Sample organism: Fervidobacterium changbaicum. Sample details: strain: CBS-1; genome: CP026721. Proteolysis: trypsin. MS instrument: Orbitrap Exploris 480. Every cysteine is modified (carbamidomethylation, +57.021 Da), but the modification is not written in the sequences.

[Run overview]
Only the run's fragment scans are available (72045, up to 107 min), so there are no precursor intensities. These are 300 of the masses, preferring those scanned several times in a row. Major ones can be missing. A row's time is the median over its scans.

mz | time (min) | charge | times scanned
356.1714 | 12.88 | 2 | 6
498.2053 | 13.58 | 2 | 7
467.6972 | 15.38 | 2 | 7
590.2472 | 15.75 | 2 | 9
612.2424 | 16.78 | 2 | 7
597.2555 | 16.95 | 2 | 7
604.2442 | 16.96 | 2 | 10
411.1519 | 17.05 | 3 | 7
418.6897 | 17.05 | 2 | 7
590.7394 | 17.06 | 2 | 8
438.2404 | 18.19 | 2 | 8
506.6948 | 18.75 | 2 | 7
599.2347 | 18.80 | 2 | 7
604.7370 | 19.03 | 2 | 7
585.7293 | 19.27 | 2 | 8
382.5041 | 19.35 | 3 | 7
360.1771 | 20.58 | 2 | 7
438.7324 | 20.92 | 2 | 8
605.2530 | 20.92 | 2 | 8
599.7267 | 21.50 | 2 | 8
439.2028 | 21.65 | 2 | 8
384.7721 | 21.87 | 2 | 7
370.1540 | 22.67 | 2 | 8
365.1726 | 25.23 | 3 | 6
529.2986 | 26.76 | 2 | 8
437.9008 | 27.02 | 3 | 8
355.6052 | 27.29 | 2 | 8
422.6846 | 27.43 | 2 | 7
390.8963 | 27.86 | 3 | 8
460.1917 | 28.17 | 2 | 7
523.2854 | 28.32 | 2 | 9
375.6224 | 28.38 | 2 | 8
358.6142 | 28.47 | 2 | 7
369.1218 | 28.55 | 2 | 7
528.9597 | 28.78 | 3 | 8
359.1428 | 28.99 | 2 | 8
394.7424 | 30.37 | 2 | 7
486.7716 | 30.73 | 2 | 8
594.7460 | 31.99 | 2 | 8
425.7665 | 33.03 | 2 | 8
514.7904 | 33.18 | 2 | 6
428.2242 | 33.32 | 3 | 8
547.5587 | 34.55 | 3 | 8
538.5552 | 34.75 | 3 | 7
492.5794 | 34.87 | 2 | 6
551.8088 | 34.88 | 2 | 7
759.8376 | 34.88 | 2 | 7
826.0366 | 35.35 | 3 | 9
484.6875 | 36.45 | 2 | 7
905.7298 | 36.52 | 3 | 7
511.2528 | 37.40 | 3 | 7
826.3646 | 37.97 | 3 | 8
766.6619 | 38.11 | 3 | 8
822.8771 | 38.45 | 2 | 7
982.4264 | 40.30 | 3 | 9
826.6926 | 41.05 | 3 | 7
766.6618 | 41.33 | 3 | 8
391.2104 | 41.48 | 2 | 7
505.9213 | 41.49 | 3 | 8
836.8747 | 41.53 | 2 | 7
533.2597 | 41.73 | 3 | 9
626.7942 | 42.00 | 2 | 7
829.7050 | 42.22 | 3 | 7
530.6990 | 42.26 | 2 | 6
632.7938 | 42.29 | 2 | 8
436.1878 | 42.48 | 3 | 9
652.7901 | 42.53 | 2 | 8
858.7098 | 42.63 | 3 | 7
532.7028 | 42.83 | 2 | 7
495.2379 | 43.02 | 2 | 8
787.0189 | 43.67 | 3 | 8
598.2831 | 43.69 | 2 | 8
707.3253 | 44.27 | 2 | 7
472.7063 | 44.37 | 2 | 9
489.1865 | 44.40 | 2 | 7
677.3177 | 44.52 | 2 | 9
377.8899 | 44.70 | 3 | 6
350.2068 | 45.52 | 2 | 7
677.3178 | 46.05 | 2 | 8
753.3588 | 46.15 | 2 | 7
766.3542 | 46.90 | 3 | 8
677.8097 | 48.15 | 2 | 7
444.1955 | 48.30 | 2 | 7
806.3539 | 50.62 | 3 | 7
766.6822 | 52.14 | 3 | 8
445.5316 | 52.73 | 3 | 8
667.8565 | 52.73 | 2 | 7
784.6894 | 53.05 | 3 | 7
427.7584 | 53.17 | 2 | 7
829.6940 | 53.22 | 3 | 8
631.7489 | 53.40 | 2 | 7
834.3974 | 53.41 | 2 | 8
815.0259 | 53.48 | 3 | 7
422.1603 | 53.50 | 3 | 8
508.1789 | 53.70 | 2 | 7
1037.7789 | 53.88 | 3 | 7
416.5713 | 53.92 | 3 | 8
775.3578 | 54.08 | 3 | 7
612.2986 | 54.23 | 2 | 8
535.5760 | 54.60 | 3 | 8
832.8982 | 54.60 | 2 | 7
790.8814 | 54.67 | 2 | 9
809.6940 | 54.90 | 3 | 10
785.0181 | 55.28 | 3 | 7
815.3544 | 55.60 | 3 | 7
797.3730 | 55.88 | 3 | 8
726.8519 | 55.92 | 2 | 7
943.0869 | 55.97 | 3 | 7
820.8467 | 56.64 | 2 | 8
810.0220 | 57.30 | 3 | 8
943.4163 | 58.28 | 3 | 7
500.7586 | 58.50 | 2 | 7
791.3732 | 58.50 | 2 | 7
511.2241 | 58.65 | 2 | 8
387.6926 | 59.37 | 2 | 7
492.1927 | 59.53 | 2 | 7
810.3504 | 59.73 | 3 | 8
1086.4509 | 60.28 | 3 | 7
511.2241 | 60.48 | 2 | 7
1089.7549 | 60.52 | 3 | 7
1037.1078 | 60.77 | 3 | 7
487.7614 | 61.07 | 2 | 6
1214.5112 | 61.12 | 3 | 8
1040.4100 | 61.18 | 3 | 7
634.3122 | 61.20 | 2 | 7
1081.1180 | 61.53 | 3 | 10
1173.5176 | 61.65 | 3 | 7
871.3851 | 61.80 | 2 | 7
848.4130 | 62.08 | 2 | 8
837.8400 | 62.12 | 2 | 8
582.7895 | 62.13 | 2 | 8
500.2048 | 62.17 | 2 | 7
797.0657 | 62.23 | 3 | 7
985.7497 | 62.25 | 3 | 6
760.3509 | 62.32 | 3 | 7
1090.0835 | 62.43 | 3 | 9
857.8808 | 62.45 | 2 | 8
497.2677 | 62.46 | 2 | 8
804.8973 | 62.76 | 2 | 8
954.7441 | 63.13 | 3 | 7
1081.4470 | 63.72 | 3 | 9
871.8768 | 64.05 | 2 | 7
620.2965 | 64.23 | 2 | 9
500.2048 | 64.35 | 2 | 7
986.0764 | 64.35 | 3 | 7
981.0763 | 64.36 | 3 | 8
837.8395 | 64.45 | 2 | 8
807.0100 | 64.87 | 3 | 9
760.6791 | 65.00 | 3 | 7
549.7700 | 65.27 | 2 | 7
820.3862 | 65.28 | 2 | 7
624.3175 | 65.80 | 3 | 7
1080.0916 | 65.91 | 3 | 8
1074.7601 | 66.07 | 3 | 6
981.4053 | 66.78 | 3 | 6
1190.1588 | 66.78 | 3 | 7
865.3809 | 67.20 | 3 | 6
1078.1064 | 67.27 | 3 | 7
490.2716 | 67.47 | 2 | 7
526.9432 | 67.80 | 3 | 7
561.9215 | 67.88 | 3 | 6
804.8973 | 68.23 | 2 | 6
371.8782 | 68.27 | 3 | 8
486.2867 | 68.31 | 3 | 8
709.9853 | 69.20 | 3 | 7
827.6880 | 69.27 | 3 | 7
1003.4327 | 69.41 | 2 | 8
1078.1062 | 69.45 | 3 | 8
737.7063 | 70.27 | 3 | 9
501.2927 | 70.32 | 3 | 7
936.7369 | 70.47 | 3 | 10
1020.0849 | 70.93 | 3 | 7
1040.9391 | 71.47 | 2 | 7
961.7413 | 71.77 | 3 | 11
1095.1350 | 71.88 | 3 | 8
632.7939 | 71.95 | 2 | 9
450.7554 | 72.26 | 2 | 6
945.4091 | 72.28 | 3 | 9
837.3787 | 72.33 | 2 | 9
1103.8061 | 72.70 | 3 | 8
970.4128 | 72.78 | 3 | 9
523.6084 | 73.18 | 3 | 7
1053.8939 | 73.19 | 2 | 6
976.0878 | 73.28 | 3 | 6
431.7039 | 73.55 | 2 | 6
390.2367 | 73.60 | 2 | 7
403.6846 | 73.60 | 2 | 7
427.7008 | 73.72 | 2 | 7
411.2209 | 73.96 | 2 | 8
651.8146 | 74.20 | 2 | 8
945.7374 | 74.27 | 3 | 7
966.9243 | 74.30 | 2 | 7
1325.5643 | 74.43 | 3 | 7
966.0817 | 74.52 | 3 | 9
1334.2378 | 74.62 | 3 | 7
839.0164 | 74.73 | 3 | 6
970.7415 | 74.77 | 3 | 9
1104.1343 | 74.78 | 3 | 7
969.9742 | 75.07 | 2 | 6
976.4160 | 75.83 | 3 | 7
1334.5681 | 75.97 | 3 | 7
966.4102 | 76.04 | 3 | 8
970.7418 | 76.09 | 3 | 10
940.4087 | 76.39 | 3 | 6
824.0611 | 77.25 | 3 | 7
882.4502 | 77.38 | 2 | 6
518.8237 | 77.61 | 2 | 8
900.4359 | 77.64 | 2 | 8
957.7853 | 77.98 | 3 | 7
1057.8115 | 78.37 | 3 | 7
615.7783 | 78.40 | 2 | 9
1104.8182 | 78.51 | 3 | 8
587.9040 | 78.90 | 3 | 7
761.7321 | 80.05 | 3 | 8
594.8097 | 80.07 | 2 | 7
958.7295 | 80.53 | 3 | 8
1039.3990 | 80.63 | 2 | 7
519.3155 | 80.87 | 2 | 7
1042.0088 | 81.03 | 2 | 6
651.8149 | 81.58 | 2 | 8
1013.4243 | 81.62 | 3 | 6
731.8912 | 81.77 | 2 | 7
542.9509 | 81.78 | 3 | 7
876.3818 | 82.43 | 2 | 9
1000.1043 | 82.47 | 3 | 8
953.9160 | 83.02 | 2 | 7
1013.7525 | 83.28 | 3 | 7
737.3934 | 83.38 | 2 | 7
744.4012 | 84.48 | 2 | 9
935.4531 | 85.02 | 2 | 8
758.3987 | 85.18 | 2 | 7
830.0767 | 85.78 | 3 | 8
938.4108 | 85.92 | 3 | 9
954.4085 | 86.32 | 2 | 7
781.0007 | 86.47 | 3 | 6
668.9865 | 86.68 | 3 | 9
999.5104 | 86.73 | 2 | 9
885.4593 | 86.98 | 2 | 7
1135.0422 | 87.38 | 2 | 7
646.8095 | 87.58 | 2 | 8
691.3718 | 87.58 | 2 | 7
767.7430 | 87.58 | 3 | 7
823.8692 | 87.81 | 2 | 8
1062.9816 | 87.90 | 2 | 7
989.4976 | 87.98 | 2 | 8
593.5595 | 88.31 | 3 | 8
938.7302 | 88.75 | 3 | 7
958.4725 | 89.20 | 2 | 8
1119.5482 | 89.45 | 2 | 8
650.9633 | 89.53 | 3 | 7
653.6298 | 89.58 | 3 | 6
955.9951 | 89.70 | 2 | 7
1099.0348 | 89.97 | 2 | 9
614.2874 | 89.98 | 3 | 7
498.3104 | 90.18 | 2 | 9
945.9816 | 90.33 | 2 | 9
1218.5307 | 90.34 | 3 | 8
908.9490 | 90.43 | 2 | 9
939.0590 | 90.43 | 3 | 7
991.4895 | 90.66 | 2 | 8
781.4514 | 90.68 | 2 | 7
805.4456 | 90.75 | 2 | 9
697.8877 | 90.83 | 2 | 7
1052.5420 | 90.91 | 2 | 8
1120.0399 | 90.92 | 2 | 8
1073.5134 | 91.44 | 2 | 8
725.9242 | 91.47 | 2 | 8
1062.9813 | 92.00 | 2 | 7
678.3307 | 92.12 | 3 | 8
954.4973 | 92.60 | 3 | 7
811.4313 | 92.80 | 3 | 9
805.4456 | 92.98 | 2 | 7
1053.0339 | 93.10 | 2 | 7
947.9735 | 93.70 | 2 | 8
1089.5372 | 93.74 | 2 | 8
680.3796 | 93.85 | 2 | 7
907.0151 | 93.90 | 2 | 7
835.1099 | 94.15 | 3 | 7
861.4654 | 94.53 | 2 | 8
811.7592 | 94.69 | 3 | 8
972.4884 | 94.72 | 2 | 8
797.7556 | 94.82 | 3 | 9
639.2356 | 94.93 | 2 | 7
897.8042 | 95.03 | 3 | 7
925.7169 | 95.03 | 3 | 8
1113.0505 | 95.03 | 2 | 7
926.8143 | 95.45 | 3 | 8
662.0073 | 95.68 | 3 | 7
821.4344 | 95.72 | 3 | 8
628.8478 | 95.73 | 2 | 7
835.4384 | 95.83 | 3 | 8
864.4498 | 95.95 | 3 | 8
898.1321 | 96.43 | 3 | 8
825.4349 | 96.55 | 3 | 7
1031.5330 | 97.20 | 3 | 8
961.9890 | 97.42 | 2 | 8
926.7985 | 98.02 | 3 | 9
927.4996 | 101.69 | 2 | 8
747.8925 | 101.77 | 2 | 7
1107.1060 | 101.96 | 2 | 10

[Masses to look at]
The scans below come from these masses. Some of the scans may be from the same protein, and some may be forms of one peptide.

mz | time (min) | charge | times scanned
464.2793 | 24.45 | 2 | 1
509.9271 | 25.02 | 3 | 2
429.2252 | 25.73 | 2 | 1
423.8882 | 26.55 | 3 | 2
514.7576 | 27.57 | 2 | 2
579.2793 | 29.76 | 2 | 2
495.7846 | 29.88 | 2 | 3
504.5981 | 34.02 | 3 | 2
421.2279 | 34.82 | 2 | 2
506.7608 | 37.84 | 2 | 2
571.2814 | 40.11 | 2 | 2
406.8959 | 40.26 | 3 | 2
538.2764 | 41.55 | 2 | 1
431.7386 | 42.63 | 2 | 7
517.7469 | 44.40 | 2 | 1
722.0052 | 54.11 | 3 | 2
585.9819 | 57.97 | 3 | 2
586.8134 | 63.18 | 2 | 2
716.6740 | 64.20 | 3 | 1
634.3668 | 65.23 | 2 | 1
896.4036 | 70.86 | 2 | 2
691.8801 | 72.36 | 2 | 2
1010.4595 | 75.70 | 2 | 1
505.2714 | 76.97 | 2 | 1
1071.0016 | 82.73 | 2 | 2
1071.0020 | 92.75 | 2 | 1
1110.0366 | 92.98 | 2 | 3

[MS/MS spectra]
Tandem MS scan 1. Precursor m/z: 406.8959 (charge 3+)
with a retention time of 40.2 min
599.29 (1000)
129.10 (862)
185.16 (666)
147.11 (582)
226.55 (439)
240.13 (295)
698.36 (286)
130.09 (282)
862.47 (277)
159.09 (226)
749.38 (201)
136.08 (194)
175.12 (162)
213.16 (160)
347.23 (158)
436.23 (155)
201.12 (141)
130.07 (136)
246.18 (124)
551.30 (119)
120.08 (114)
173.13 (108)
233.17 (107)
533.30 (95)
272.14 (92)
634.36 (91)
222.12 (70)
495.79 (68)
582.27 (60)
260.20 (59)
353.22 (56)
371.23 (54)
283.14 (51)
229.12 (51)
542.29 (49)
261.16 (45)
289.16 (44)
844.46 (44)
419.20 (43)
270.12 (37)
Suggested sequence: VEKIDTWTVK
Probability correct: 0.99
From: ABC transporter substrate-binding protein (CBS1_04840, A0ABX5QRL8)
What each peak is:
129.10 → y1-H2O
130.09 → y1-NH3
147.11 → y1
159.09 → W immonium
201.12 → a2
229.12 → b2
246.18 → y2
347.23 → y3
353.22 → internal EKI-H2O
371.23 → internal EKI
495.79 → y8++
533.30 → y4
551.30 → y9-H2O++
634.36 → y5
749.38 → y6
844.46 → y7-H2O
862.47 → y7

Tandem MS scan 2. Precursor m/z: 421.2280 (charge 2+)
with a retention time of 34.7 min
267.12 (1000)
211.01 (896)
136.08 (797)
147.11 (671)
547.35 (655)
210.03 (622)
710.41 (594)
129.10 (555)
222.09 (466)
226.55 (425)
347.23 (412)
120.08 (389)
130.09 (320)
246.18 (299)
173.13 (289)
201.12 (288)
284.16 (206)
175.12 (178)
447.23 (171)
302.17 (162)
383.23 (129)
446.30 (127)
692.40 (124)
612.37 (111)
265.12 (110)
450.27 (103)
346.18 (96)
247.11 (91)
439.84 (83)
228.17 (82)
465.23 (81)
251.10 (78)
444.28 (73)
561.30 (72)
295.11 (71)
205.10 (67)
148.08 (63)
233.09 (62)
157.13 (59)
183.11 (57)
Suggested sequence: MYTVTVK
Probability correct: 0.99
From: ABC transporter substrate-binding protein (CBS1_04840, A0ABX5QRL8)
What each peak is:
129.10 → y1-H2O
130.09 → y1-NH3
136.08 → Y immonium
147.11 → y1
173.13 → internal TV-CO
183.11 → internal TV-H2O
201.12 → internal TV
228.17 → y2-H2O
246.18 → y2
247.11 → internal YT-H2O
265.12 → internal YT
267.12 → a2
284.16 → internal TVT-H2O
295.11 → b2
302.17 → internal TVT
347.23 → y3
446.30 → y4
465.23 → internal YTVT
547.35 → y5
692.40 → y6-H2O
710.41 → y6

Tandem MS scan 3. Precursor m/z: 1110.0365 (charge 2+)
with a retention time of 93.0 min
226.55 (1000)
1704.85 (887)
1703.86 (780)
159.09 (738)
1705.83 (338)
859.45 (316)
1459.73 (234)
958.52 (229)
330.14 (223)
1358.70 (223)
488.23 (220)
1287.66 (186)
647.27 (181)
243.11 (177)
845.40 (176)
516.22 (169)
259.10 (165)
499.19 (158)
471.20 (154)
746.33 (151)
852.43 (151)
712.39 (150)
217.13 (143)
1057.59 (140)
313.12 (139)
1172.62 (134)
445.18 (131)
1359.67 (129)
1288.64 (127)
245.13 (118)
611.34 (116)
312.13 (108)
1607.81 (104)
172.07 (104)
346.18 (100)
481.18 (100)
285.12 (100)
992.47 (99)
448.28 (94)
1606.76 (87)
Suggested sequence: WSNGAPFTADDVVFTYTTVK
Probability correct: 0.99
From: ABC transporter substrate-binding protein (CBS1_04840, A0ABX5QRL8)
What each peak is:
159.09 → W immonium
172.07 → internal NG
217.13 → internal PF-CO
243.11 → internal NGA
245.13 → internal PF
259.10 → internal SNG
330.14 → internal SNGA
346.18 → internal PFT
445.18 → b4
448.28 → y4
488.23 → a5
499.19 → b5-NH3
516.22 → b5
611.34 → y5
712.39 → y6
852.43 → y15++
859.45 → y7
958.52 → y8
1057.59 → y9
1172.62 → y10
1287.66 → y11
1358.70 → y12
1459.73 → y13
1703.86 → y15

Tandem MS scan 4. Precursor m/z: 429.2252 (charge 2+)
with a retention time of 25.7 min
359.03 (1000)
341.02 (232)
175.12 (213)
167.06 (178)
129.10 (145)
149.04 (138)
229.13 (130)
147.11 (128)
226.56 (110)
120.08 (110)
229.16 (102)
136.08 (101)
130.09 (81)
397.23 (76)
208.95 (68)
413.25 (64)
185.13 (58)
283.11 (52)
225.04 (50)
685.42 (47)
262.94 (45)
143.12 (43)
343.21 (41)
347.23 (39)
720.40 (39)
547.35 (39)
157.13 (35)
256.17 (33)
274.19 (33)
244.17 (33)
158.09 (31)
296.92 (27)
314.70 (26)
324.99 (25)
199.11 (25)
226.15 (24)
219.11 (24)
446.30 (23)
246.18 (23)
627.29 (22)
Relative to scan 2, this peptide measures about 15.99 Da heavier. Shared peaks include that scan's y1, y2, y3, y4 and y5.
Suggested sequence: M(+15.99)YTVTVK
Probability correct: 0.95
From: ABC transporter substrate-binding protein (CBS1_04840, A0ABX5QRL8)
What each peak is:
129.10 → y1-H2O
130.09 → y1-NH3
136.08 → Y immonium
147.11 → y1
229.16 → y2-NH3
246.18 → y2
283.11 → a2
347.23 → y3
397.23 → prec-CH4SO++
446.30 → y4
547.35 → y5

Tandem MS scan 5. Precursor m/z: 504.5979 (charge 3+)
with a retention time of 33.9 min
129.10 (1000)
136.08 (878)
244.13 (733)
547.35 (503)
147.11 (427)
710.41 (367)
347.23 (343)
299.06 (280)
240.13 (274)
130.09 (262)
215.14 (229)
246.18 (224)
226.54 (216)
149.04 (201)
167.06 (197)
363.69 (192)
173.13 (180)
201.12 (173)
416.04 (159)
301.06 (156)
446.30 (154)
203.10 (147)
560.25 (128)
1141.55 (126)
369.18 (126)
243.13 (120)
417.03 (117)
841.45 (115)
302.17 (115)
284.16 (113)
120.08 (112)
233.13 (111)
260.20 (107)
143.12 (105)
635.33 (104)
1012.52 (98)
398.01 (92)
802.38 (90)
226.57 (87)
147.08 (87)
Compared with scan 2, this peptide measures about 670.33 Da heavier. Recurring here: scan 2's y1, y2, y3, y4, y5 and y6.
Suggested sequence: IEKEGNMYTVTVK
Probability correct: 0.99
From: ABC transporter substrate-binding protein (CBS1_04840, A0ABX5QRL8)
What each peak is:
129.10 → y1-H2O
130.09 → y1-NH3
136.08 → Y immonium
147.11 → y1
173.13 → internal TV-CO
201.12 → internal TV
215.14 → a2
243.13 → b2
246.18 → y2
284.16 → internal TVT-H2O
302.17 → internal TVT
347.23 → y3
446.30 → y4
547.35 → y5
635.33 → y11++
710.41 → y6
802.38 → b7
841.45 → y7
1012.52 → y9
1141.55 → y10

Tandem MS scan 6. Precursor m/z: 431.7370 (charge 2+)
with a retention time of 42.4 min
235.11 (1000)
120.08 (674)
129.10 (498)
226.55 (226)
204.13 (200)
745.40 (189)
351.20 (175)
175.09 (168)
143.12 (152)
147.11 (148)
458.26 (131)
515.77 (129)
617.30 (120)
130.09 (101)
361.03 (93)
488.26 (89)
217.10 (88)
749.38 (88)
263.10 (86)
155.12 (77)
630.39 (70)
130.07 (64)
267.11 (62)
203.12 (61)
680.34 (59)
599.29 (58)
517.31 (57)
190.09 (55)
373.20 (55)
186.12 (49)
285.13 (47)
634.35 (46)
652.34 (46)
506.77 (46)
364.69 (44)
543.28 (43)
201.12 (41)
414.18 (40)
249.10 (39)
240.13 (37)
Relative to scan 1, the neutral mass is about 356.21 Da lighter. Recurring here: that scan's y1, y5 and y6.
Suggested sequence: IDTWTVK
Probability correct: 0.90
From: ABC transporter substrate-binding protein (CBS1_04840, A0ABX5QRL8)
What each peak is:
129.10 → y1-H2O
130.09 → y1-NH3
147.11 → y1
201.12 → a2
617.30 → b5
634.35 → y5
749.38 → y6

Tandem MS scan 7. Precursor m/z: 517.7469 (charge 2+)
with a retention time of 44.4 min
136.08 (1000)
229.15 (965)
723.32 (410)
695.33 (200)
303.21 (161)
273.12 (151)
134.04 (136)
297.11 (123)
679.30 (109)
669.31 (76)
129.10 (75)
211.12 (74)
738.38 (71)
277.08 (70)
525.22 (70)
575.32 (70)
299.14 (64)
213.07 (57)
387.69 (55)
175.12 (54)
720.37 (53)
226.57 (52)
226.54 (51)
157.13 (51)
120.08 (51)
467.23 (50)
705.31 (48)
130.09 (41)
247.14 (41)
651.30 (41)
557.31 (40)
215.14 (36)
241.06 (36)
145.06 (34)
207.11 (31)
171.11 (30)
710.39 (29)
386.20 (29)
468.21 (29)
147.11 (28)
Suggested sequence: KTMTIYYD
Probability correct: 0.55
From: ABC transporter substrate-binding protein (CBS1_04840, A0ABX5QRL8), if the peptide is right
What each peak is:
134.04 → y1
136.08 → Y immonium
297.11 → y2
557.31 → b5-H2O
575.32 → b5
710.39 → a6
720.37 → b6-H2O
738.38 → b6

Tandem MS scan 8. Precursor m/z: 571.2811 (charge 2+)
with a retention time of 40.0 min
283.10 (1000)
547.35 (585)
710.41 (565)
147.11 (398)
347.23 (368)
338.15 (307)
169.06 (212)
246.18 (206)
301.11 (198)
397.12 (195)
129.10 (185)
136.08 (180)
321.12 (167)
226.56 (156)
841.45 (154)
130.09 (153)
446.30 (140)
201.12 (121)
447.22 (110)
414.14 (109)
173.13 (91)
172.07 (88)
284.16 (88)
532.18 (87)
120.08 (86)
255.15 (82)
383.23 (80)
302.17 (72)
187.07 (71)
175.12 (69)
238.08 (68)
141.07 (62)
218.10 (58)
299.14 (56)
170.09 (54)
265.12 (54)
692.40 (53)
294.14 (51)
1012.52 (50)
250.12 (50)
Against scan 2, this peptide measures about 300.11 Da heavier. Shared peaks include that scan's y1, y2, y3, y4, y5 and y6.
Suggested sequence: EGNMYTVTVK
Probability correct: 0.99
From: ABC transporter substrate-binding protein (CBS1_04840, A0ABX5QRL8)
What each peak is:
129.10 → y1-H2O
130.09 → y1-NH3
136.08 → Y immonium
147.11 → y1
169.06 → b2-H2O
172.07 → internal GN
173.13 → internal TV-CO
187.07 → b2
201.12 → internal TV
246.18 → y2
265.12 → internal YT
283.10 → b3-H2O
284.16 → internal TVT-H2O
301.11 → b3
302.17 → internal TVT
347.23 → y3
414.14 → b4-H2O
446.30 → y4
547.35 → y5
692.40 → y6-H2O
710.41 → y6
841.45 → y7
1012.52 → y9

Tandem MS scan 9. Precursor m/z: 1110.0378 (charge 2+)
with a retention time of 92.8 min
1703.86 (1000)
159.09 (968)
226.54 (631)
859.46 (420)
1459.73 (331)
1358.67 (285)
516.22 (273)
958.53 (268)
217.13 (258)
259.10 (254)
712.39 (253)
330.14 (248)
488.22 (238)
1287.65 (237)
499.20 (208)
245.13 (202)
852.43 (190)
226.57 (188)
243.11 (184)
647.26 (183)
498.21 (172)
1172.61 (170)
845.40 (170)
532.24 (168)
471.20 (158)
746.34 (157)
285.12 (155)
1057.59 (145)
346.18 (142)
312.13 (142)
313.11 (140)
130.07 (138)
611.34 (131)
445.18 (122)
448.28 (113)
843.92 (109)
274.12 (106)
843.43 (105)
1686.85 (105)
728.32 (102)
Same precursor as scan 3 and at about the same time. The peaks in common include that scan's y7, y8, y9, y10, y11, y13, y15 and y15++.
Suggested sequence: WSNGAPFTADDVVFTYTTVK
Probability correct: 0.99
From: ABC transporter substrate-binding protein (CBS1_04840, A0ABX5QRL8)
What each peak is:
159.09 → W immonium
217.13 → internal PF-CO
243.11 → internal NGA
245.13 → internal PF
259.10 → internal SNG
274.12 → b2
330.14 → internal SNGA
346.18 → internal PFT
445.18 → b4
448.28 → y4
488.22 → a5
498.21 → b5-H2O
499.20 → b5-NH3
516.22 → b5
532.24 → internal PFTAD
611.34 → y5
647.26 → internal PFTADD
712.39 → y6
843.43 → y15-H2O++
843.92 → y15-NH3++
852.43 → y15++
859.46 → y7
958.53 → y8
1057.59 → y9
1172.61 → y10
1287.65 → y11
1358.67 → y12
1459.73 → y13
1703.86 → y15

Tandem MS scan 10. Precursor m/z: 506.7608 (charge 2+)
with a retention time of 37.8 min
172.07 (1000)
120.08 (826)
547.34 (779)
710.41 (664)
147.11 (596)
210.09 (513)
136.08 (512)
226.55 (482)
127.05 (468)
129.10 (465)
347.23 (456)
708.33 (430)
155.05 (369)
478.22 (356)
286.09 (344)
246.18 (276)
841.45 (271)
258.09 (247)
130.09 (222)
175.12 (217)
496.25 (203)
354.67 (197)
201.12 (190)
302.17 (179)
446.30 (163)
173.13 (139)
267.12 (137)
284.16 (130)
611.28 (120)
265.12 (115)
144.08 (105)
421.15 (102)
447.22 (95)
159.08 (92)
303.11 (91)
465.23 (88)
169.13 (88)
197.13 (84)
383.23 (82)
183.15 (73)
Relative to scan 8, the neutral mass is about 129.04 Da lighter. Shared peaks include scan 8's y1, y2, y3, y4, y5, y6 and y7. Moved by the same mass: scan 8's b3 to 172.07 (b2 here).
Suggested sequence: GNMYTVTVK
Probability correct: 0.99
From: ABC transporter substrate-binding protein (CBS1_04840, A0ABX5QRL8)
What each peak is:
129.10 → y1-H2O
130.09 → y1-NH3
136.08 → Y immonium
144.08 → a2
147.11 → y1
155.05 → b2-NH3
172.07 → b2
173.13 → internal TV-CO
201.12 → internal TV
246.18 → y2
265.12 → internal YT
284.16 → internal TVT-H2O
286.09 → b3-NH3
302.17 → internal TVT
303.11 → b3
347.23 → y3
446.30 → y4
465.23 → internal YTVT
547.34 → y5
710.41 → y6
841.45 → y7

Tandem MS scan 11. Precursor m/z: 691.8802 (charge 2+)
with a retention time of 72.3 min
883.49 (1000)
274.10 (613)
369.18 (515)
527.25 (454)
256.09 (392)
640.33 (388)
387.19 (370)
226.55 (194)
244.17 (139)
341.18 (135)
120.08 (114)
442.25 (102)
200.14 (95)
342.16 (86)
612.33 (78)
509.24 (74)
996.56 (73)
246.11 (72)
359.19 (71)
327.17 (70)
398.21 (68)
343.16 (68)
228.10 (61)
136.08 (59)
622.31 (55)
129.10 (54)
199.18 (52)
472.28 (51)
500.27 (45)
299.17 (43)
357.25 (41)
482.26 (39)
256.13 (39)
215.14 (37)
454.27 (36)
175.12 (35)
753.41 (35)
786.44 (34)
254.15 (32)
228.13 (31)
Suggested sequence: DGTLIPSAAAEIPK
Probability correct: 0.90
From: ABC transporter substrate-binding protein (CBS1_04840, A0ABX5QRL8)
What each peak is:
129.10 → y1-H2O
215.14 → internal TL
244.17 → y2
246.11 → a3
256.09 → b3-H2O
256.13 → internal PSA
274.10 → b3
327.17 → internal PSAA
343.16 → internal AAAE
357.25 → y3
359.19 → a4
369.18 → b4-H2O
387.19 → b4
398.21 → internal PSAAA
442.25 → y9++
472.28 → a5
482.26 → b5-H2O
500.27 → b5
527.25 → internal PSAAAE
786.44 → y8
883.49 → y9
996.56 → y10

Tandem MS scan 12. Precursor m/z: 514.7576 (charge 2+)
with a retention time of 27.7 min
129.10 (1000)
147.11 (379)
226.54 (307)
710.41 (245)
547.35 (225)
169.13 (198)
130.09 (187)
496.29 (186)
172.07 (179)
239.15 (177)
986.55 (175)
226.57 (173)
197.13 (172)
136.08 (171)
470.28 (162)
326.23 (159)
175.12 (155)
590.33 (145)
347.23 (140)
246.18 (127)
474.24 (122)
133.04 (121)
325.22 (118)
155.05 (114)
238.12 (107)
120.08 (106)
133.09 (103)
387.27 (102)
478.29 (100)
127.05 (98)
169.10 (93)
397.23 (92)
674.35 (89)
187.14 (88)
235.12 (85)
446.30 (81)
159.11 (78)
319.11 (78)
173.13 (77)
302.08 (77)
Against scan 10, the neutral mass is about 15.99 Da heavier. The peaks in common include scan 10's b2, y1, y2, y3, y4, y5 and y6. Moved by the same mass: scan 10's b3 to 319.11.
Suggested sequence: GNM(+15.99)YTVTVK
Probability correct: 0.99
From: ABC transporter substrate-binding protein (CBS1_04840, A0ABX5QRL8)
What each peak is:
129.10 → y1-H2O
130.09 → y1-NH3
136.08 → Y immonium
147.11 → y1
155.05 → b2-NH3
172.07 → b2
246.18 → y2
302.08 → b3-NH3
319.11 → b3
347.23 → y3
446.30 → y4
547.35 → y5
710.41 → y6

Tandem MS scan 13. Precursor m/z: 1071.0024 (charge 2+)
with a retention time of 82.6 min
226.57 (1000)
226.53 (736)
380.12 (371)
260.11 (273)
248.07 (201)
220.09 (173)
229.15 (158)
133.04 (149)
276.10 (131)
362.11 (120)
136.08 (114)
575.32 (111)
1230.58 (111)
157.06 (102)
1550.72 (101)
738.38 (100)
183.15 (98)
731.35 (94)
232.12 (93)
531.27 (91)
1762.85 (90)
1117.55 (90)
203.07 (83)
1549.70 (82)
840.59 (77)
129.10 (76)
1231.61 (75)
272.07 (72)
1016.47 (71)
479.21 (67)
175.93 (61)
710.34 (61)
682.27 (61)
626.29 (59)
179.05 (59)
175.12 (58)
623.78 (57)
Suggested sequence: KTMTIYYDTLM(+15.99)TAIVCSN
Probability correct: 0.90
From: ABC transporter substrate-binding protein (CBS1_04840, A0ABX5QRL8)
What each peak is:
133.04 → C(cam) immonium
136.08 → Y immonium
203.07 → y2-NH3
220.09 → y2
362.11 → y3-H2O
380.12 → y3
575.32 → b5
738.38 → b6
1016.47 → b8

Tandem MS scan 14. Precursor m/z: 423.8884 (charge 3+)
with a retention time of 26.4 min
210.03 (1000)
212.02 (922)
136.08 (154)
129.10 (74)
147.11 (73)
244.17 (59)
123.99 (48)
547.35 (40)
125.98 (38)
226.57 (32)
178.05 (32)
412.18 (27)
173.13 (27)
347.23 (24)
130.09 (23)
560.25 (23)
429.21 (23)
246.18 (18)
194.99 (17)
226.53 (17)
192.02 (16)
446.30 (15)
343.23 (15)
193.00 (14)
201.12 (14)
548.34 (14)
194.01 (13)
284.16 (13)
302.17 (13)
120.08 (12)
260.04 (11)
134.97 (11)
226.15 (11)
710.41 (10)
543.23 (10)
Compared with scan 8, the neutral mass is about 128.10 Da heavier. Recurring here: scan 8's y1, y2, y3, y4, y5 and y6. Moved by the same mass: that scan's b3 to 429.21 (b4 here).
Suggested sequence: KEGNMYTVTVK
Probability correct: 0.99
From: ABC transporter substrate-binding protein (CBS1_04840, A0ABX5QRL8)
What each peak is:
129.10 → y1-H2O
130.09 → y1-NH3
136.08 → Y immonium
147.11 → y1
246.18 → y2
347.23 → y3
412.18 → b4-NH3
429.21 → b4
446.30 → y4
543.23 → b5-NH3
547.35 → y5
560.25 → b5
710.41 → y6

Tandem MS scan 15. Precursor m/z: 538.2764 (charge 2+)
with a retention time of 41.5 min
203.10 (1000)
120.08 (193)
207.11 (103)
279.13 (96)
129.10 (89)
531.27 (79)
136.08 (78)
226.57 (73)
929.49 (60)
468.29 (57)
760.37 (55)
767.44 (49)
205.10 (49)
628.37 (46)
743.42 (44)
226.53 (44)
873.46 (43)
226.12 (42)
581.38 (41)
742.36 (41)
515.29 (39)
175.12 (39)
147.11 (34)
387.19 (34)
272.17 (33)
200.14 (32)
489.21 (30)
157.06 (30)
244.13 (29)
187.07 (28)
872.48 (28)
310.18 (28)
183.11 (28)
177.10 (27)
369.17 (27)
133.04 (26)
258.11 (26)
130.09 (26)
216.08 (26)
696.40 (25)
Suggested sequence: MNKDGTLIPS
Probability correct: 0.50
From: ABC transporter substrate-binding protein (CBS1_04840, A0ABX5QRL8), if the peptide is right
What each peak is:
203.10 → y2
244.13 → internal KD
387.19 → internal DGTL
489.21 → b4
742.36 → b7-H2O
760.37 → b7
873.46 → b8

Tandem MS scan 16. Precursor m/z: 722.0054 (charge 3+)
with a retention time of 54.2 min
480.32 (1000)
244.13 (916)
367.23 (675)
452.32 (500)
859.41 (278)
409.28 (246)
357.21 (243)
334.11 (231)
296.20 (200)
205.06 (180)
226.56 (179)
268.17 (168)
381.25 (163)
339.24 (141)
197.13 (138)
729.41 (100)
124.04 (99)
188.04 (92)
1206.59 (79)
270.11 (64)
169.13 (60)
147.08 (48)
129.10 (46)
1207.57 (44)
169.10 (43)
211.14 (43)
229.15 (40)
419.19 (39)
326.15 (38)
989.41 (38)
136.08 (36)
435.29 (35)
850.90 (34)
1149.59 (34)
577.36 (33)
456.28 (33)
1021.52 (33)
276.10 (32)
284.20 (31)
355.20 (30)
Suggested sequence: GM(+15.99)EIPGGNWGGAYEPEKVEK
Probability correct: 0.90
From: ABC transporter substrate-binding protein (CBS1_04840, A0ABX5QRL8)
What each peak is:
129.10 → y1-H2O
136.08 → Y immonium
205.06 → b2
270.11 → b3-CH4SO
334.11 → b3
357.21 → y3-H2O
729.41 → y6
850.90 → y16-NH3++
859.41 → y16++
1021.52 → y8
1149.59 → y10
1206.59 → y11

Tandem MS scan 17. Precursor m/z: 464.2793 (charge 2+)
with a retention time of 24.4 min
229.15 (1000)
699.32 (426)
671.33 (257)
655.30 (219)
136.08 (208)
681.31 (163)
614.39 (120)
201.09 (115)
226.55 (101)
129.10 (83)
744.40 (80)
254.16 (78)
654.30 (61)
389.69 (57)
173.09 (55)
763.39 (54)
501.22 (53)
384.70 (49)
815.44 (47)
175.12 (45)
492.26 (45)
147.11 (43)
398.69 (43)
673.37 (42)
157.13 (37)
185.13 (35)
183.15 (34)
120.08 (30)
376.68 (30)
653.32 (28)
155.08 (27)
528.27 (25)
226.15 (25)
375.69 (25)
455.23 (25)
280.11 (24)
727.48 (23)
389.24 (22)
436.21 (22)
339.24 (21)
Suggested sequence: AEIPKIEK
Probability correct: 0.55
From: ABC transporter substrate-binding protein (CBS1_04840, A0ABX5QRL8), if the peptide is right
What each peak is:
129.10 → y1-H2O
147.11 → y1
173.09 → a2
201.09 → b2
389.24 → y3
614.39 → y5
727.48 → y6

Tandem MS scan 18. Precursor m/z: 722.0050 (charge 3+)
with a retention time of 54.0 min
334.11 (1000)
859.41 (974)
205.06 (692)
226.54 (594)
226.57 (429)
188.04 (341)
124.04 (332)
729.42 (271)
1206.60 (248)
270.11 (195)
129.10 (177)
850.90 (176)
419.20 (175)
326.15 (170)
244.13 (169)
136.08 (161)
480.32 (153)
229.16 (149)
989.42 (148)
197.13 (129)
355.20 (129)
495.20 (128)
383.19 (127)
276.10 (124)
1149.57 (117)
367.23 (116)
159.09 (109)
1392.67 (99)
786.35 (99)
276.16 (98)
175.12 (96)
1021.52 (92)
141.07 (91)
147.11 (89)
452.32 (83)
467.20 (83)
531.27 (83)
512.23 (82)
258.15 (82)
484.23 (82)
Same precursor as scan 16 and at about the same time. The peaks in common include scan 16's b2, b3, y6, y8, y10, y11 and y16++.
Suggested sequence: GM(+15.99)EIPGGNWGGAYEPEKVEK
Probability correct: 0.99
From: ABC transporter substrate-binding protein (CBS1_04840, A0ABX5QRL8)
What each peak is:
129.10 → y1-H2O
136.08 → Y immonium
141.07 → b2-CH4SO
147.11 → y1
159.09 → W immonium
205.06 → b2
258.15 → y2-H2O
270.11 → b3-CH4SO
276.16 → y2
326.15 → internal PGGN
334.11 → b3
355.20 → internal PEK
383.19 → b4-CH4SO
512.23 → internal PGGNW
729.42 → y6
850.90 → y16-NH3++
859.41 → y16++
1021.52 → y8
1149.57 → y10
1206.60 → y11
1392.67 → y12

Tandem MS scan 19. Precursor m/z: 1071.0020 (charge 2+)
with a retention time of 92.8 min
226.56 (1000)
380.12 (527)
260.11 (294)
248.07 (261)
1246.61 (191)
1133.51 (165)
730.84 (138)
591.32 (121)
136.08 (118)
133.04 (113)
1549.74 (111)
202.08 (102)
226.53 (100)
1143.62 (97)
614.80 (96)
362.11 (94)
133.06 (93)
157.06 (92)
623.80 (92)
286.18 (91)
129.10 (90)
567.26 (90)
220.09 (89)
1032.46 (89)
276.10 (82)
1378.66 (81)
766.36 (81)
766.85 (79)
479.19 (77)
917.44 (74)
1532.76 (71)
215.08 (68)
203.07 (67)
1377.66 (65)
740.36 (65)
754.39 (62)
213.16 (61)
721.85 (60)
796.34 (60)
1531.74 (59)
Suggested sequence: KTM(+15.99)TIYYDTLMTAIVCSN
Probability correct: 0.99
From: ABC transporter substrate-binding protein (CBS1_04840, A0ABX5QRL8)
What each peak is:
133.04 → C(cam) immonium
133.06 → y1
136.08 → Y immonium
202.08 → y2-H2O
203.07 → y2-NH3
213.16 → internal IV
220.09 → y2
248.07 → internal CS
260.11 → internal VC
286.18 → internal TAI
362.11 → y3-H2O
380.12 → y3
479.19 → y4
567.26 → b9++
591.32 → b5
614.80 → b10-H2O++
623.80 → b10++
730.84 → b12-H2O++
754.39 → b6
766.36 → b13-H2O++
766.85 → b13-NH3++
917.44 → b7
1032.46 → b8
1133.51 → b9
1246.61 → b10
1377.66 → b11
1378.66 → b11 13C
1531.74 → b13-H2O
1549.74 → b13

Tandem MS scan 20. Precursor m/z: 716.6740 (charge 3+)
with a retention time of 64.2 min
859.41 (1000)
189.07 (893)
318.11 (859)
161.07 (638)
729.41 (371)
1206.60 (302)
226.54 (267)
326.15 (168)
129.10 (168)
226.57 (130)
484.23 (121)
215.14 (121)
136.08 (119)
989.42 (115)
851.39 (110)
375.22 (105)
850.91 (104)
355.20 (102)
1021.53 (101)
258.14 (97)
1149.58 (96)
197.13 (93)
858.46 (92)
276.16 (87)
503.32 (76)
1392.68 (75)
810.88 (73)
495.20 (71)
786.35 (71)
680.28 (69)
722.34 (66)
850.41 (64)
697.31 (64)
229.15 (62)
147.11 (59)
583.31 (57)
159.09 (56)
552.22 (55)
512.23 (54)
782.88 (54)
Against scan 18, this peptide measures about 15.99 Da lighter. Shared peaks include that scan's y1, y2, y6, y8, y10, y11, y12 and y16++. Shifted by that mass: scan 18's b2 to 189.07, b3 to 318.11.
Suggested sequence: GMEIPGGNWGGAYEPEKVEK
Probability correct: 0.99
From: ABC transporter substrate-binding protein (CBS1_04840, A0ABX5QRL8)
What each peak is:
129.10 → y1-H2O
136.08 → Y immonium
147.11 → y1
159.09 → W immonium
161.07 → a2
189.07 → b2
258.14 → y2-H2O
276.16 → y2
318.11 → b3
326.15 → internal PGGN
355.20 → internal PEK
375.22 → y3
503.32 → y4
512.23 → internal PGGNW
583.31 → internal PEKVE
729.41 → y6
810.88 → y15++
850.41 → y16-H2O++
850.91 → y16-NH3++
858.46 → y7
859.41 → y16++
1021.53 → y8
1149.58 → y10
1206.60 → y11
1392.68 → y12

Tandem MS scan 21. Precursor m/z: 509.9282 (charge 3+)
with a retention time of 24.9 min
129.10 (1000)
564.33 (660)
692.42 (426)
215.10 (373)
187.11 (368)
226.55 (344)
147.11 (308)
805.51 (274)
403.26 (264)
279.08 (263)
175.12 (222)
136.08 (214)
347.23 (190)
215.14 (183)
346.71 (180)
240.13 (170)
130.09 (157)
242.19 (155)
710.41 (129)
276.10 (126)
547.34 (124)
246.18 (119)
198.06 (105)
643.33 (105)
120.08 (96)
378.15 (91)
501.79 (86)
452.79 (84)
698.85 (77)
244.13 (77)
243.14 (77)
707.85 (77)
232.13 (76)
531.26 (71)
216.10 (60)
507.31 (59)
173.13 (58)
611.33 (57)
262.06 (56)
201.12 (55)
Against scan 5, this peptide measures about 15.99 Da heavier. Recurring here: scan 5's b2, y1, y2, y3, y5 and y6. Shifted by that mass, divided by the ion's charge: that scan's y11++ to 643.33.
Suggested sequence: IEKEGNM(+15.99)YTVTVK
Probability correct: 0.99
From: ABC transporter substrate-binding protein (CBS1_04840, A0ABX5QRL8)
What each peak is:
129.10 → y1-H2O
130.09 → y1-NH3
136.08 → Y immonium
147.11 → y1
215.14 → a2
243.14 → b2
246.18 → y2
347.23 → y3
547.34 → y5
611.33 → y11-CH4SO++
643.33 → y11++
698.85 → y12-H2O++
707.85 → y12++
710.41 → y6

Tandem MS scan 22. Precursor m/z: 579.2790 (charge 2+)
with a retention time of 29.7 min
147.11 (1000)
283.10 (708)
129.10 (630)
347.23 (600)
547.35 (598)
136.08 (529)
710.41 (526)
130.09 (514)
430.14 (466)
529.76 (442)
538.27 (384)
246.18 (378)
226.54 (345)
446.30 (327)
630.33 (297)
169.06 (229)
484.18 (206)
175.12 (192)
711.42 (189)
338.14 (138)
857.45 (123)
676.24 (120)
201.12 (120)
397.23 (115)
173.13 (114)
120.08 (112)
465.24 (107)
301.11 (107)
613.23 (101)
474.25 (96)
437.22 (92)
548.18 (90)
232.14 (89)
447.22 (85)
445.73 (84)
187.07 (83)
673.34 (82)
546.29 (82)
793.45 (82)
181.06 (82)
Compared with scan 8, this peptide measures about 16.00 Da heavier. The peaks in common include scan 8's b2, b3, y1, y2, y3, y4, y5 and y6. Moved by the same mass: scan 8's y7 to 857.45.
Suggested sequence: EGNM(+15.99)YTVTVK
Probability correct: 0.99
From: ABC transporter substrate-binding protein (CBS1_04840, A0ABX5QRL8)
What each peak is:
129.10 → y1-H2O
130.09 → y1-NH3
136.08 → Y immonium
147.11 → y1
169.06 → b2-H2O
173.13 → internal TV-CO
187.07 → b2
201.12 → internal TV
246.18 → y2
283.10 → b3-H2O
301.11 → b3
347.23 → y3
430.14 → b4-H2O
446.30 → y4
465.24 → internal YTVT
547.35 → y5
710.41 → y6
857.45 → y7

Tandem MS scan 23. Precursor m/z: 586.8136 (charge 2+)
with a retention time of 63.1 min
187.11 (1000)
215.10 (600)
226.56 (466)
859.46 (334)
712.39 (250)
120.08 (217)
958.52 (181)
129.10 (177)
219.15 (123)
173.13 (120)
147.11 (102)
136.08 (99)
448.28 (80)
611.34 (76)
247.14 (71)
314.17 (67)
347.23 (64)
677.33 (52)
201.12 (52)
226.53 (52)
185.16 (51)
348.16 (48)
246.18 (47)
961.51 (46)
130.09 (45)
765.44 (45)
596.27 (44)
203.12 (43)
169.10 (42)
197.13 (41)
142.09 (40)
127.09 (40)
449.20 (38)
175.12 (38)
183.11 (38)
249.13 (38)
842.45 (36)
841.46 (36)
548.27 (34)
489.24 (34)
Compared with scan 3, the neutral mass is about 1046.45 Da lighter. Shared peaks include that scan's y4, y5, y6, y7 and y8.
Suggested sequence: DVVFTYTTVK
Probability correct: 0.99
From: ABC transporter substrate-binding protein (CBS1_04840, A0ABX5QRL8)
What each peak is:
120.08 → F immonium
129.10 → y1-H2O
130.09 → y1-NH3
136.08 → Y immonium
147.11 → y1
173.13 → internal TV-CO
183.11 → internal TV-H2O
187.11 → a2
201.12 → internal TV
215.10 → b2
219.15 → internal VF-CO
246.18 → y2
247.14 → internal VF
249.13 → internal FT
314.17 → b3
347.23 → y3
448.28 → y4
611.34 → y5
712.39 → y6
859.46 → y7
958.52 → y8

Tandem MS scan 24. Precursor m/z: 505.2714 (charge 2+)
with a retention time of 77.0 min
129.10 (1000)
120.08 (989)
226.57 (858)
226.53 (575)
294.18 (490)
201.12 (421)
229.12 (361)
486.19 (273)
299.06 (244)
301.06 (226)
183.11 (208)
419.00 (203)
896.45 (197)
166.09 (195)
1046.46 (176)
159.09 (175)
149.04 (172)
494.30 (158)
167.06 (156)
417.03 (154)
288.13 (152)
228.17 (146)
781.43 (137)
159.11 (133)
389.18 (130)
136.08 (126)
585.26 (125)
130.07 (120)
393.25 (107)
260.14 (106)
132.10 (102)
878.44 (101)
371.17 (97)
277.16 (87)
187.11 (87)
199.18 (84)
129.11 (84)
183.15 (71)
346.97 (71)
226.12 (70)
Compared with scan 6, this peptide measures about 147.07 Da heavier. Shifted by that mass: that scan's y1 to 294.18 (y2 here), y5 to 781.43 (y6 here), y6 to 896.45 (y7 here).
Suggested sequence: IDTWTVKF
Probability correct: 0.99
From: ABC transporter substrate-binding protein (CBS1_04840, A0ABX5QRL8)
What each peak is:
120.08 → F immonium
159.09 → W immonium
166.09 → y1
201.12 → a2
229.12 → b2
277.16 → y2-NH3
294.18 → y2
371.17 → internal TWT-H2O
389.18 → internal TWT
393.25 → y3
494.30 → y4
781.43 → y6
878.44 → y7-H2O
896.45 → y7

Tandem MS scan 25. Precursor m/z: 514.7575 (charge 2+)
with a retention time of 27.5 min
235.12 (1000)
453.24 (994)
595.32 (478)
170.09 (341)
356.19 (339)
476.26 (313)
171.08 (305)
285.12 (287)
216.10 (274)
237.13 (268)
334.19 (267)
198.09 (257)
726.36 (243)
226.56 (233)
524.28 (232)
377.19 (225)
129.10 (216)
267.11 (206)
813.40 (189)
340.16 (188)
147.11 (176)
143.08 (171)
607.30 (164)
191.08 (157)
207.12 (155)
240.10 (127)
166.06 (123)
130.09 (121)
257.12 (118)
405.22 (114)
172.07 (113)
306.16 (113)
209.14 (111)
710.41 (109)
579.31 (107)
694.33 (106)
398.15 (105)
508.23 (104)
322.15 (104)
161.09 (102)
Same precursor as scan 12 and at about the same time. The peaks in common include that scan's b2, y1 and y6.
Suggested sequence: GNM(+15.99)YTVTVK
Probability correct: 0.70
From: ABC transporter substrate-binding protein (CBS1_04840, A0ABX5QRL8), if the peptide is right
What each peak is:
129.10 → y1-H2O
130.09 → y1-NH3
147.11 → y1
172.07 → b2
710.41 → y6

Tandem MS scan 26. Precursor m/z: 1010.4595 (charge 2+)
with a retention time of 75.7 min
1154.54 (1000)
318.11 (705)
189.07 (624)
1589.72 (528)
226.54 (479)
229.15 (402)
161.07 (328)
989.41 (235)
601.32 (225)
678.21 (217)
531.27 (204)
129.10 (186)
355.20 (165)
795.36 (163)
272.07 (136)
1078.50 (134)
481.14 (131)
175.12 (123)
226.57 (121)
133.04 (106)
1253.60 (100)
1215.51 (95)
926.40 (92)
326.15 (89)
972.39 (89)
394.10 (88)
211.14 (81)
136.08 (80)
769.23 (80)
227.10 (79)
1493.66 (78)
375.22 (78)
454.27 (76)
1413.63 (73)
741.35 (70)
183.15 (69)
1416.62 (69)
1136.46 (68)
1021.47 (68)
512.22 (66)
Relative to scan 20, this peptide measures about 128.10 Da lighter. Shared peaks include that scan's b2 and b3. Shifted by that mass, divided by the ion's charge: that scan's y4 to 375.22 (y3 here), y6 to 601.32 (y5 here), y10 to 1021.47 (y9 here), y11 to 1078.50 (y10 here), y16++ to 795.36 (y15++ here).
Suggested sequence: GMEIPGGNWGGAYEPEKVE
Probability correct: 0.90
From: ABC transporter substrate-binding protein (CBS1_04840, A0ABX5QRL8)
What each peak is:
136.08 → Y immonium
161.07 → a2
189.07 → b2
318.11 → b3
326.15 → internal PGGN
355.20 → internal PEK
375.22 → y3
454.27 → internal PEKV
512.22 → internal PGGNW
601.32 → y5
795.36 → y15++
1021.47 → y9
1078.50 → y10
1589.72 → y15

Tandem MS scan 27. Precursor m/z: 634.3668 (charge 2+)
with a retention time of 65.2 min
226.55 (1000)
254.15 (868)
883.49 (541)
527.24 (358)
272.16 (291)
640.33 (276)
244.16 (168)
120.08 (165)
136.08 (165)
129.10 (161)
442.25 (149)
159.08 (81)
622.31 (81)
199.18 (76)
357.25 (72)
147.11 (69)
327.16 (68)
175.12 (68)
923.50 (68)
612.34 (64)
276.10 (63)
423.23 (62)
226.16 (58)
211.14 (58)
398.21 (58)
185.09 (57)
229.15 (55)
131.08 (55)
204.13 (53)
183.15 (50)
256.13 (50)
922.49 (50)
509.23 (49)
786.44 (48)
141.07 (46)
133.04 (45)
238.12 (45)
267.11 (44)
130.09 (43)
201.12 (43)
Compared with scan 11, this peptide measures about 115.03 Da lighter. Shared peaks include scan 11's y2, y3, y8, y9 and y9++. Moved by the same mass: scan 11's b3 to 159.08 (b2 here), b4 to 272.16 (b3 here).
Suggested sequence: GTLIPSAAAEIPK
Probability correct: 0.99
From: ABC transporter substrate-binding protein (CBS1_04840, A0ABX5QRL8)
What each peak is:
129.10 → y1-H2O
130.09 → y1-NH3
131.08 → a2
141.07 → b2-H2O
147.11 → y1
159.08 → b2
183.15 → internal IP-CO
185.09 → internal PS
211.14 → internal IP
226.16 → y2-H2O
238.12 → internal PSA-H2O
244.16 → y2
254.15 → b3-H2O
256.13 → internal PSA
272.16 → b3
327.16 → internal PSAA
357.25 → y3
442.25 → y9++
527.24 → internal PSAAAE
786.44 → y8
883.49 → y9

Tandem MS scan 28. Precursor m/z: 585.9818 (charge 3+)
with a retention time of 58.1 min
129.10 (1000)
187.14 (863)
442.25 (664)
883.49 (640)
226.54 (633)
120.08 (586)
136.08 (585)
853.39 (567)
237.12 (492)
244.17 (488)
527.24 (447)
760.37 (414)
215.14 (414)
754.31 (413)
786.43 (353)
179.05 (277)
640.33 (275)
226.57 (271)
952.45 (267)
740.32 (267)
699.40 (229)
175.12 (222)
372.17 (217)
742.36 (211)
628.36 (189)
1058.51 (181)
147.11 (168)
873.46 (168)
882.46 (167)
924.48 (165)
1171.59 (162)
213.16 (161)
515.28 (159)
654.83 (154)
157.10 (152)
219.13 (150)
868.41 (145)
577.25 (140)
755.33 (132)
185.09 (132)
Against scan 11, this peptide measures about 373.18 Da heavier. Shared peaks include scan 11's y2, y8, y9 and y9++. Moved by the same mass: scan 11's b4 to 760.37 (b7 here), b5 to 873.46 (b8 here).
Suggested sequence: MNKDGTLIPSAAAEIPK
Probability correct: 0.90
From: ABC transporter substrate-binding protein (CBS1_04840, A0ABX5QRL8)
What each peak is:
129.10 → y1-H2O
147.11 → y1
244.17 → y2
442.25 → y9++
527.24 → internal PSAAAE
628.36 → y6
699.40 → y7
742.36 → b7-H2O
760.37 → b7
786.43 → y8
873.46 → b8
883.49 → y9

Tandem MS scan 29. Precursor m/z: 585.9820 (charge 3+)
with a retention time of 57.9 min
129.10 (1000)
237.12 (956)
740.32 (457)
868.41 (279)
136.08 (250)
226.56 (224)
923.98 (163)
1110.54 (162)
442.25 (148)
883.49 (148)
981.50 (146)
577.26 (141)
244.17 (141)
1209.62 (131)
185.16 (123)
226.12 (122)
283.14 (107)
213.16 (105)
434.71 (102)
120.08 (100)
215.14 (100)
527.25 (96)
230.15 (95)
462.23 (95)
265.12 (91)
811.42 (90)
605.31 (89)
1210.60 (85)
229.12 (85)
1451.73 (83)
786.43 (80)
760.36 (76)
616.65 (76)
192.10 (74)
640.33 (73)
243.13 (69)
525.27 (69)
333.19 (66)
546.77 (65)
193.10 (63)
Same precursor as scan 28 and at about the same time. Shared peaks include that scan's b7, y2, y8, y9 and y9++.
Suggested sequence: MNKDGTLIPSAAAEIPK
Probability correct: 0.90
From: ABC transporter substrate-binding protein (CBS1_04840, A0ABX5QRL8)
What each peak is:
129.10 → y1-H2O
244.17 → y2
442.25 → y9++
760.36 → b7
786.43 → y8
883.49 → y9

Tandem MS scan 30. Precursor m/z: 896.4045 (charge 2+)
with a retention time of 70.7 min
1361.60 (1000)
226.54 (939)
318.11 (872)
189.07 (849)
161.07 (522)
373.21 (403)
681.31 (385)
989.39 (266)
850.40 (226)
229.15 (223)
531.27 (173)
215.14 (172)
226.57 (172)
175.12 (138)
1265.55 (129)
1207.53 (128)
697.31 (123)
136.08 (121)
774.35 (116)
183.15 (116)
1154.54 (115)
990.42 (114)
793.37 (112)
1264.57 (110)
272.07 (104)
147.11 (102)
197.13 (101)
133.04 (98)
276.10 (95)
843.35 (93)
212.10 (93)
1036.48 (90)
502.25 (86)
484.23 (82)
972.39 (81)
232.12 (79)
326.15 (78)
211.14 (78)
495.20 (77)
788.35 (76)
Relative to scan 26, this peptide measures about 228.11 Da lighter. Recurring here: that scan's b2 and b3. Shifted by that mass: that scan's y3 to 147.11 (y1 here), y5 to 373.21 (y3 here), y9 to 793.37 (y7 here), y10 to 850.40 (y8 here), y15 to 1361.60 (y13 here).
Suggested sequence: GMEIPGGNWGGAYEPEK
Probability correct: 0.99
From: ABC transporter substrate-binding protein (CBS1_04840, A0ABX5QRL8)
What each peak is:
136.08 → Y immonium
147.11 → y1
161.07 → a2
183.15 → internal IP-CO
189.07 → b2
211.14 → internal IP
318.11 → b3
326.15 → internal PGGN
373.21 → y3
484.23 → y4-H2O
502.25 → y4
681.31 → y13++
793.37 → y7
850.40 → y8
1036.48 → y9
1207.53 → y11
1264.57 → y12
1361.60 → y13

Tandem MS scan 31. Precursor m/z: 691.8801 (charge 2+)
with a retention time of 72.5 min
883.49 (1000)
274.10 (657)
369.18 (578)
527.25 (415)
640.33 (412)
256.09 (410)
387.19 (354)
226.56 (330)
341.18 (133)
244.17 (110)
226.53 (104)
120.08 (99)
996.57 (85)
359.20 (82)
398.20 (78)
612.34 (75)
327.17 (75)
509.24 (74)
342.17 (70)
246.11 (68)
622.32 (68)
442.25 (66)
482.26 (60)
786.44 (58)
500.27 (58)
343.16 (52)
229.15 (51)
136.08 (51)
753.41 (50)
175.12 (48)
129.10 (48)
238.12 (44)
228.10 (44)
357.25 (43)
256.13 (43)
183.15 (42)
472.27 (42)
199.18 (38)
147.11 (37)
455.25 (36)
Same precursor as scan 11 and at about the same time. Shared peaks include that scan's b4, b5, y2, y3, y8, y9, y9++ and y10.
Suggested sequence: DGTLIPSAAAEIPK
Probability correct: 0.99
From: ABC transporter substrate-binding protein (CBS1_04840, A0ABX5QRL8)
What each peak is:
129.10 → y1-H2O
147.11 → y1
238.12 → internal PSA-H2O
244.17 → y2
246.11 → a3
256.09 → b3-H2O
256.13 → internal PSA
274.10 → b3
327.17 → internal PSAA
343.16 → internal AAAE
357.25 → y3
359.20 → a4
369.18 → b4-H2O
387.19 → b4
398.20 → internal PSAAA
442.25 → y9++
472.27 → a5
482.26 → b5-H2O
500.27 → b5
527.25 → internal PSAAAE
786.44 → y8
883.49 → y9
996.57 → y10

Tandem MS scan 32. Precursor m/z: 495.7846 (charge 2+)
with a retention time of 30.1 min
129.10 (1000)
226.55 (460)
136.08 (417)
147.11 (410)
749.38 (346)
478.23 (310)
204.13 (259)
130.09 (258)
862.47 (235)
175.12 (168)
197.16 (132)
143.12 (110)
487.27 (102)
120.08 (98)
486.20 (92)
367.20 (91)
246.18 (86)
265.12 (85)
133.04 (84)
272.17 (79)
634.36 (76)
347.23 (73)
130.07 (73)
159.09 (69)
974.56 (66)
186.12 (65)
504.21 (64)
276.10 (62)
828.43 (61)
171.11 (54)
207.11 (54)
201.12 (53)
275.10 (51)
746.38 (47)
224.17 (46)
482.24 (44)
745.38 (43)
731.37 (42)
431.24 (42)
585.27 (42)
Against scan 6, this peptide measures about 128.10 Da heavier. Recurring here: that scan's y1, y5 and y6. Moved by the same mass: scan 6's b5 to 745.38 (b6 here).
Suggested sequence: KIDTWTVK
Probability correct: 0.99
From: ABC transporter substrate-binding protein (CBS1_04840, A0ABX5QRL8)
What each peak is:
129.10 → y1-H2O
130.09 → y1-NH3
147.11 → y1
159.09 → W immonium
224.17 → b2-H2O
246.18 → y2
347.23 → y3
487.27 → prec-NH3++
504.21 → internal DTWT
634.36 → y5
731.37 → y6-H2O
745.38 → b6
749.38 → y6
862.47 → y7

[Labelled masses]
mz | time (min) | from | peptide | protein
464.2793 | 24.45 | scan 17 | AEIPKIEK (uncertain) | ABC transporter substrate-binding protein (A0ABX5QRL8), if the peptide is right
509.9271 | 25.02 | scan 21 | IEKEGNM(+15.99)YTVTVK | ABC transporter substrate-binding protein (A0ABX5QRL8)
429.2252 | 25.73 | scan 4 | M(+15.99)YTVTVK | ABC transporter substrate-binding protein (A0ABX5QRL8)
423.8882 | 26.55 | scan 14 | KEGNMYTVTVK | ABC transporter substrate-binding protein (A0ABX5QRL8)
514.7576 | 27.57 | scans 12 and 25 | GNM(+15.99)YTVTVK | ABC transporter substrate-binding protein (A0ABX5QRL8)
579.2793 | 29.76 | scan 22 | EGNM(+15.99)YTVTVK | ABC transporter substrate-binding protein (A0ABX5QRL8)
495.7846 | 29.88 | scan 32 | KIDTWTVK | ABC transporter substrate-binding protein (A0ABX5QRL8)
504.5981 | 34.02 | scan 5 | IEKEGNMYTVTVK | ABC transporter substrate-binding protein (A0ABX5QRL8)
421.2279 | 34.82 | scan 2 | MYTVTVK | ABC transporter substrate-binding protein (A0ABX5QRL8)
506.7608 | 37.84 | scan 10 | GNMYTVTVK | ABC transporter substrate-binding protein (A0ABX5QRL8)
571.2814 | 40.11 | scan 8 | EGNMYTVTVK | ABC transporter substrate-binding protein (A0ABX5QRL8)
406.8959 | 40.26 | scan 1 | VEKIDTWTVK | ABC transporter substrate-binding protein (A0ABX5QRL8)
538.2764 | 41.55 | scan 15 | MNKDGTLIPS (uncertain) | ABC transporter substrate-binding protein (A0ABX5QRL8), if the peptide is right
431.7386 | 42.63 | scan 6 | IDTWTVK | ABC transporter substrate-binding protein (A0ABX5QRL8)
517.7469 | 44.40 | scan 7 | KTMTIYYD (uncertain) | ABC transporter substrate-binding protein (A0ABX5QRL8), if the peptide is right
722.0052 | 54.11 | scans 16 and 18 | GM(+15.99)EIPGGNWGGAYEPEKVEK | ABC transporter substrate-binding protein (A0ABX5QRL8)
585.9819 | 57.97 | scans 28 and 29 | MNKDGTLIPSAAAEIPK | ABC transporter substrate-binding protein (A0ABX5QRL8)
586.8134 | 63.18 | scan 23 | DVVFTYTTVK | ABC transporter substrate-binding protein (A0ABX5QRL8)
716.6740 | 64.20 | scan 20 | GMEIPGGNWGGAYEPEKVEK | ABC transporter substrate-binding protein (A0ABX5QRL8)
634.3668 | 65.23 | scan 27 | GTLIPSAAAEIPK | ABC transporter substrate-binding protein (A0ABX5QRL8)
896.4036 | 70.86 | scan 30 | GMEIPGGNWGGAYEPEK | ABC transporter substrate-binding protein (A0ABX5QRL8)
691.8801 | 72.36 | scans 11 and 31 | DGTLIPSAAAEIPK | ABC transporter substrate-binding protein (A0ABX5QRL8)
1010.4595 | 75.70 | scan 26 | GMEIPGGNWGGAYEPEKVE | ABC transporter substrate-binding protein (A0ABX5QRL8)
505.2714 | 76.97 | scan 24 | IDTWTVKF | ABC transporter substrate-binding protein (A0ABX5QRL8)
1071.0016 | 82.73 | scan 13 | KTMTIYYDTLM(+15.99)TAIVCSN | ABC transporter substrate-binding protein (A0ABX5QRL8)
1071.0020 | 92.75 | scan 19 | KTM(+15.99)TIYYDTLMTAIVCSN | ABC transporter substrate-binding protein (A0ABX5QRL8)
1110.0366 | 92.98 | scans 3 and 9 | WSNGAPFTADDVVFTYTTVK | ABC transporter substrate-binding protein (A0ABX5QRL8)

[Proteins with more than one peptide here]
- Scans 1, 2, 3, 4, 5, 6, 8, 9, 10, 11, 12, 13, 14, 16, 18, 19, 20, 21, 22, 23, 24, 26, 27, 28, 29, 30, 31 and 32: 18 peptides of ABC transporter substrate-binding protein (CBS1_04840, A0ABX5QRL8). These scans cover residues 60-89, 96-143 and 149-166 of its 604 residues. Scans 7, 15, 17 and 25 may belong here too.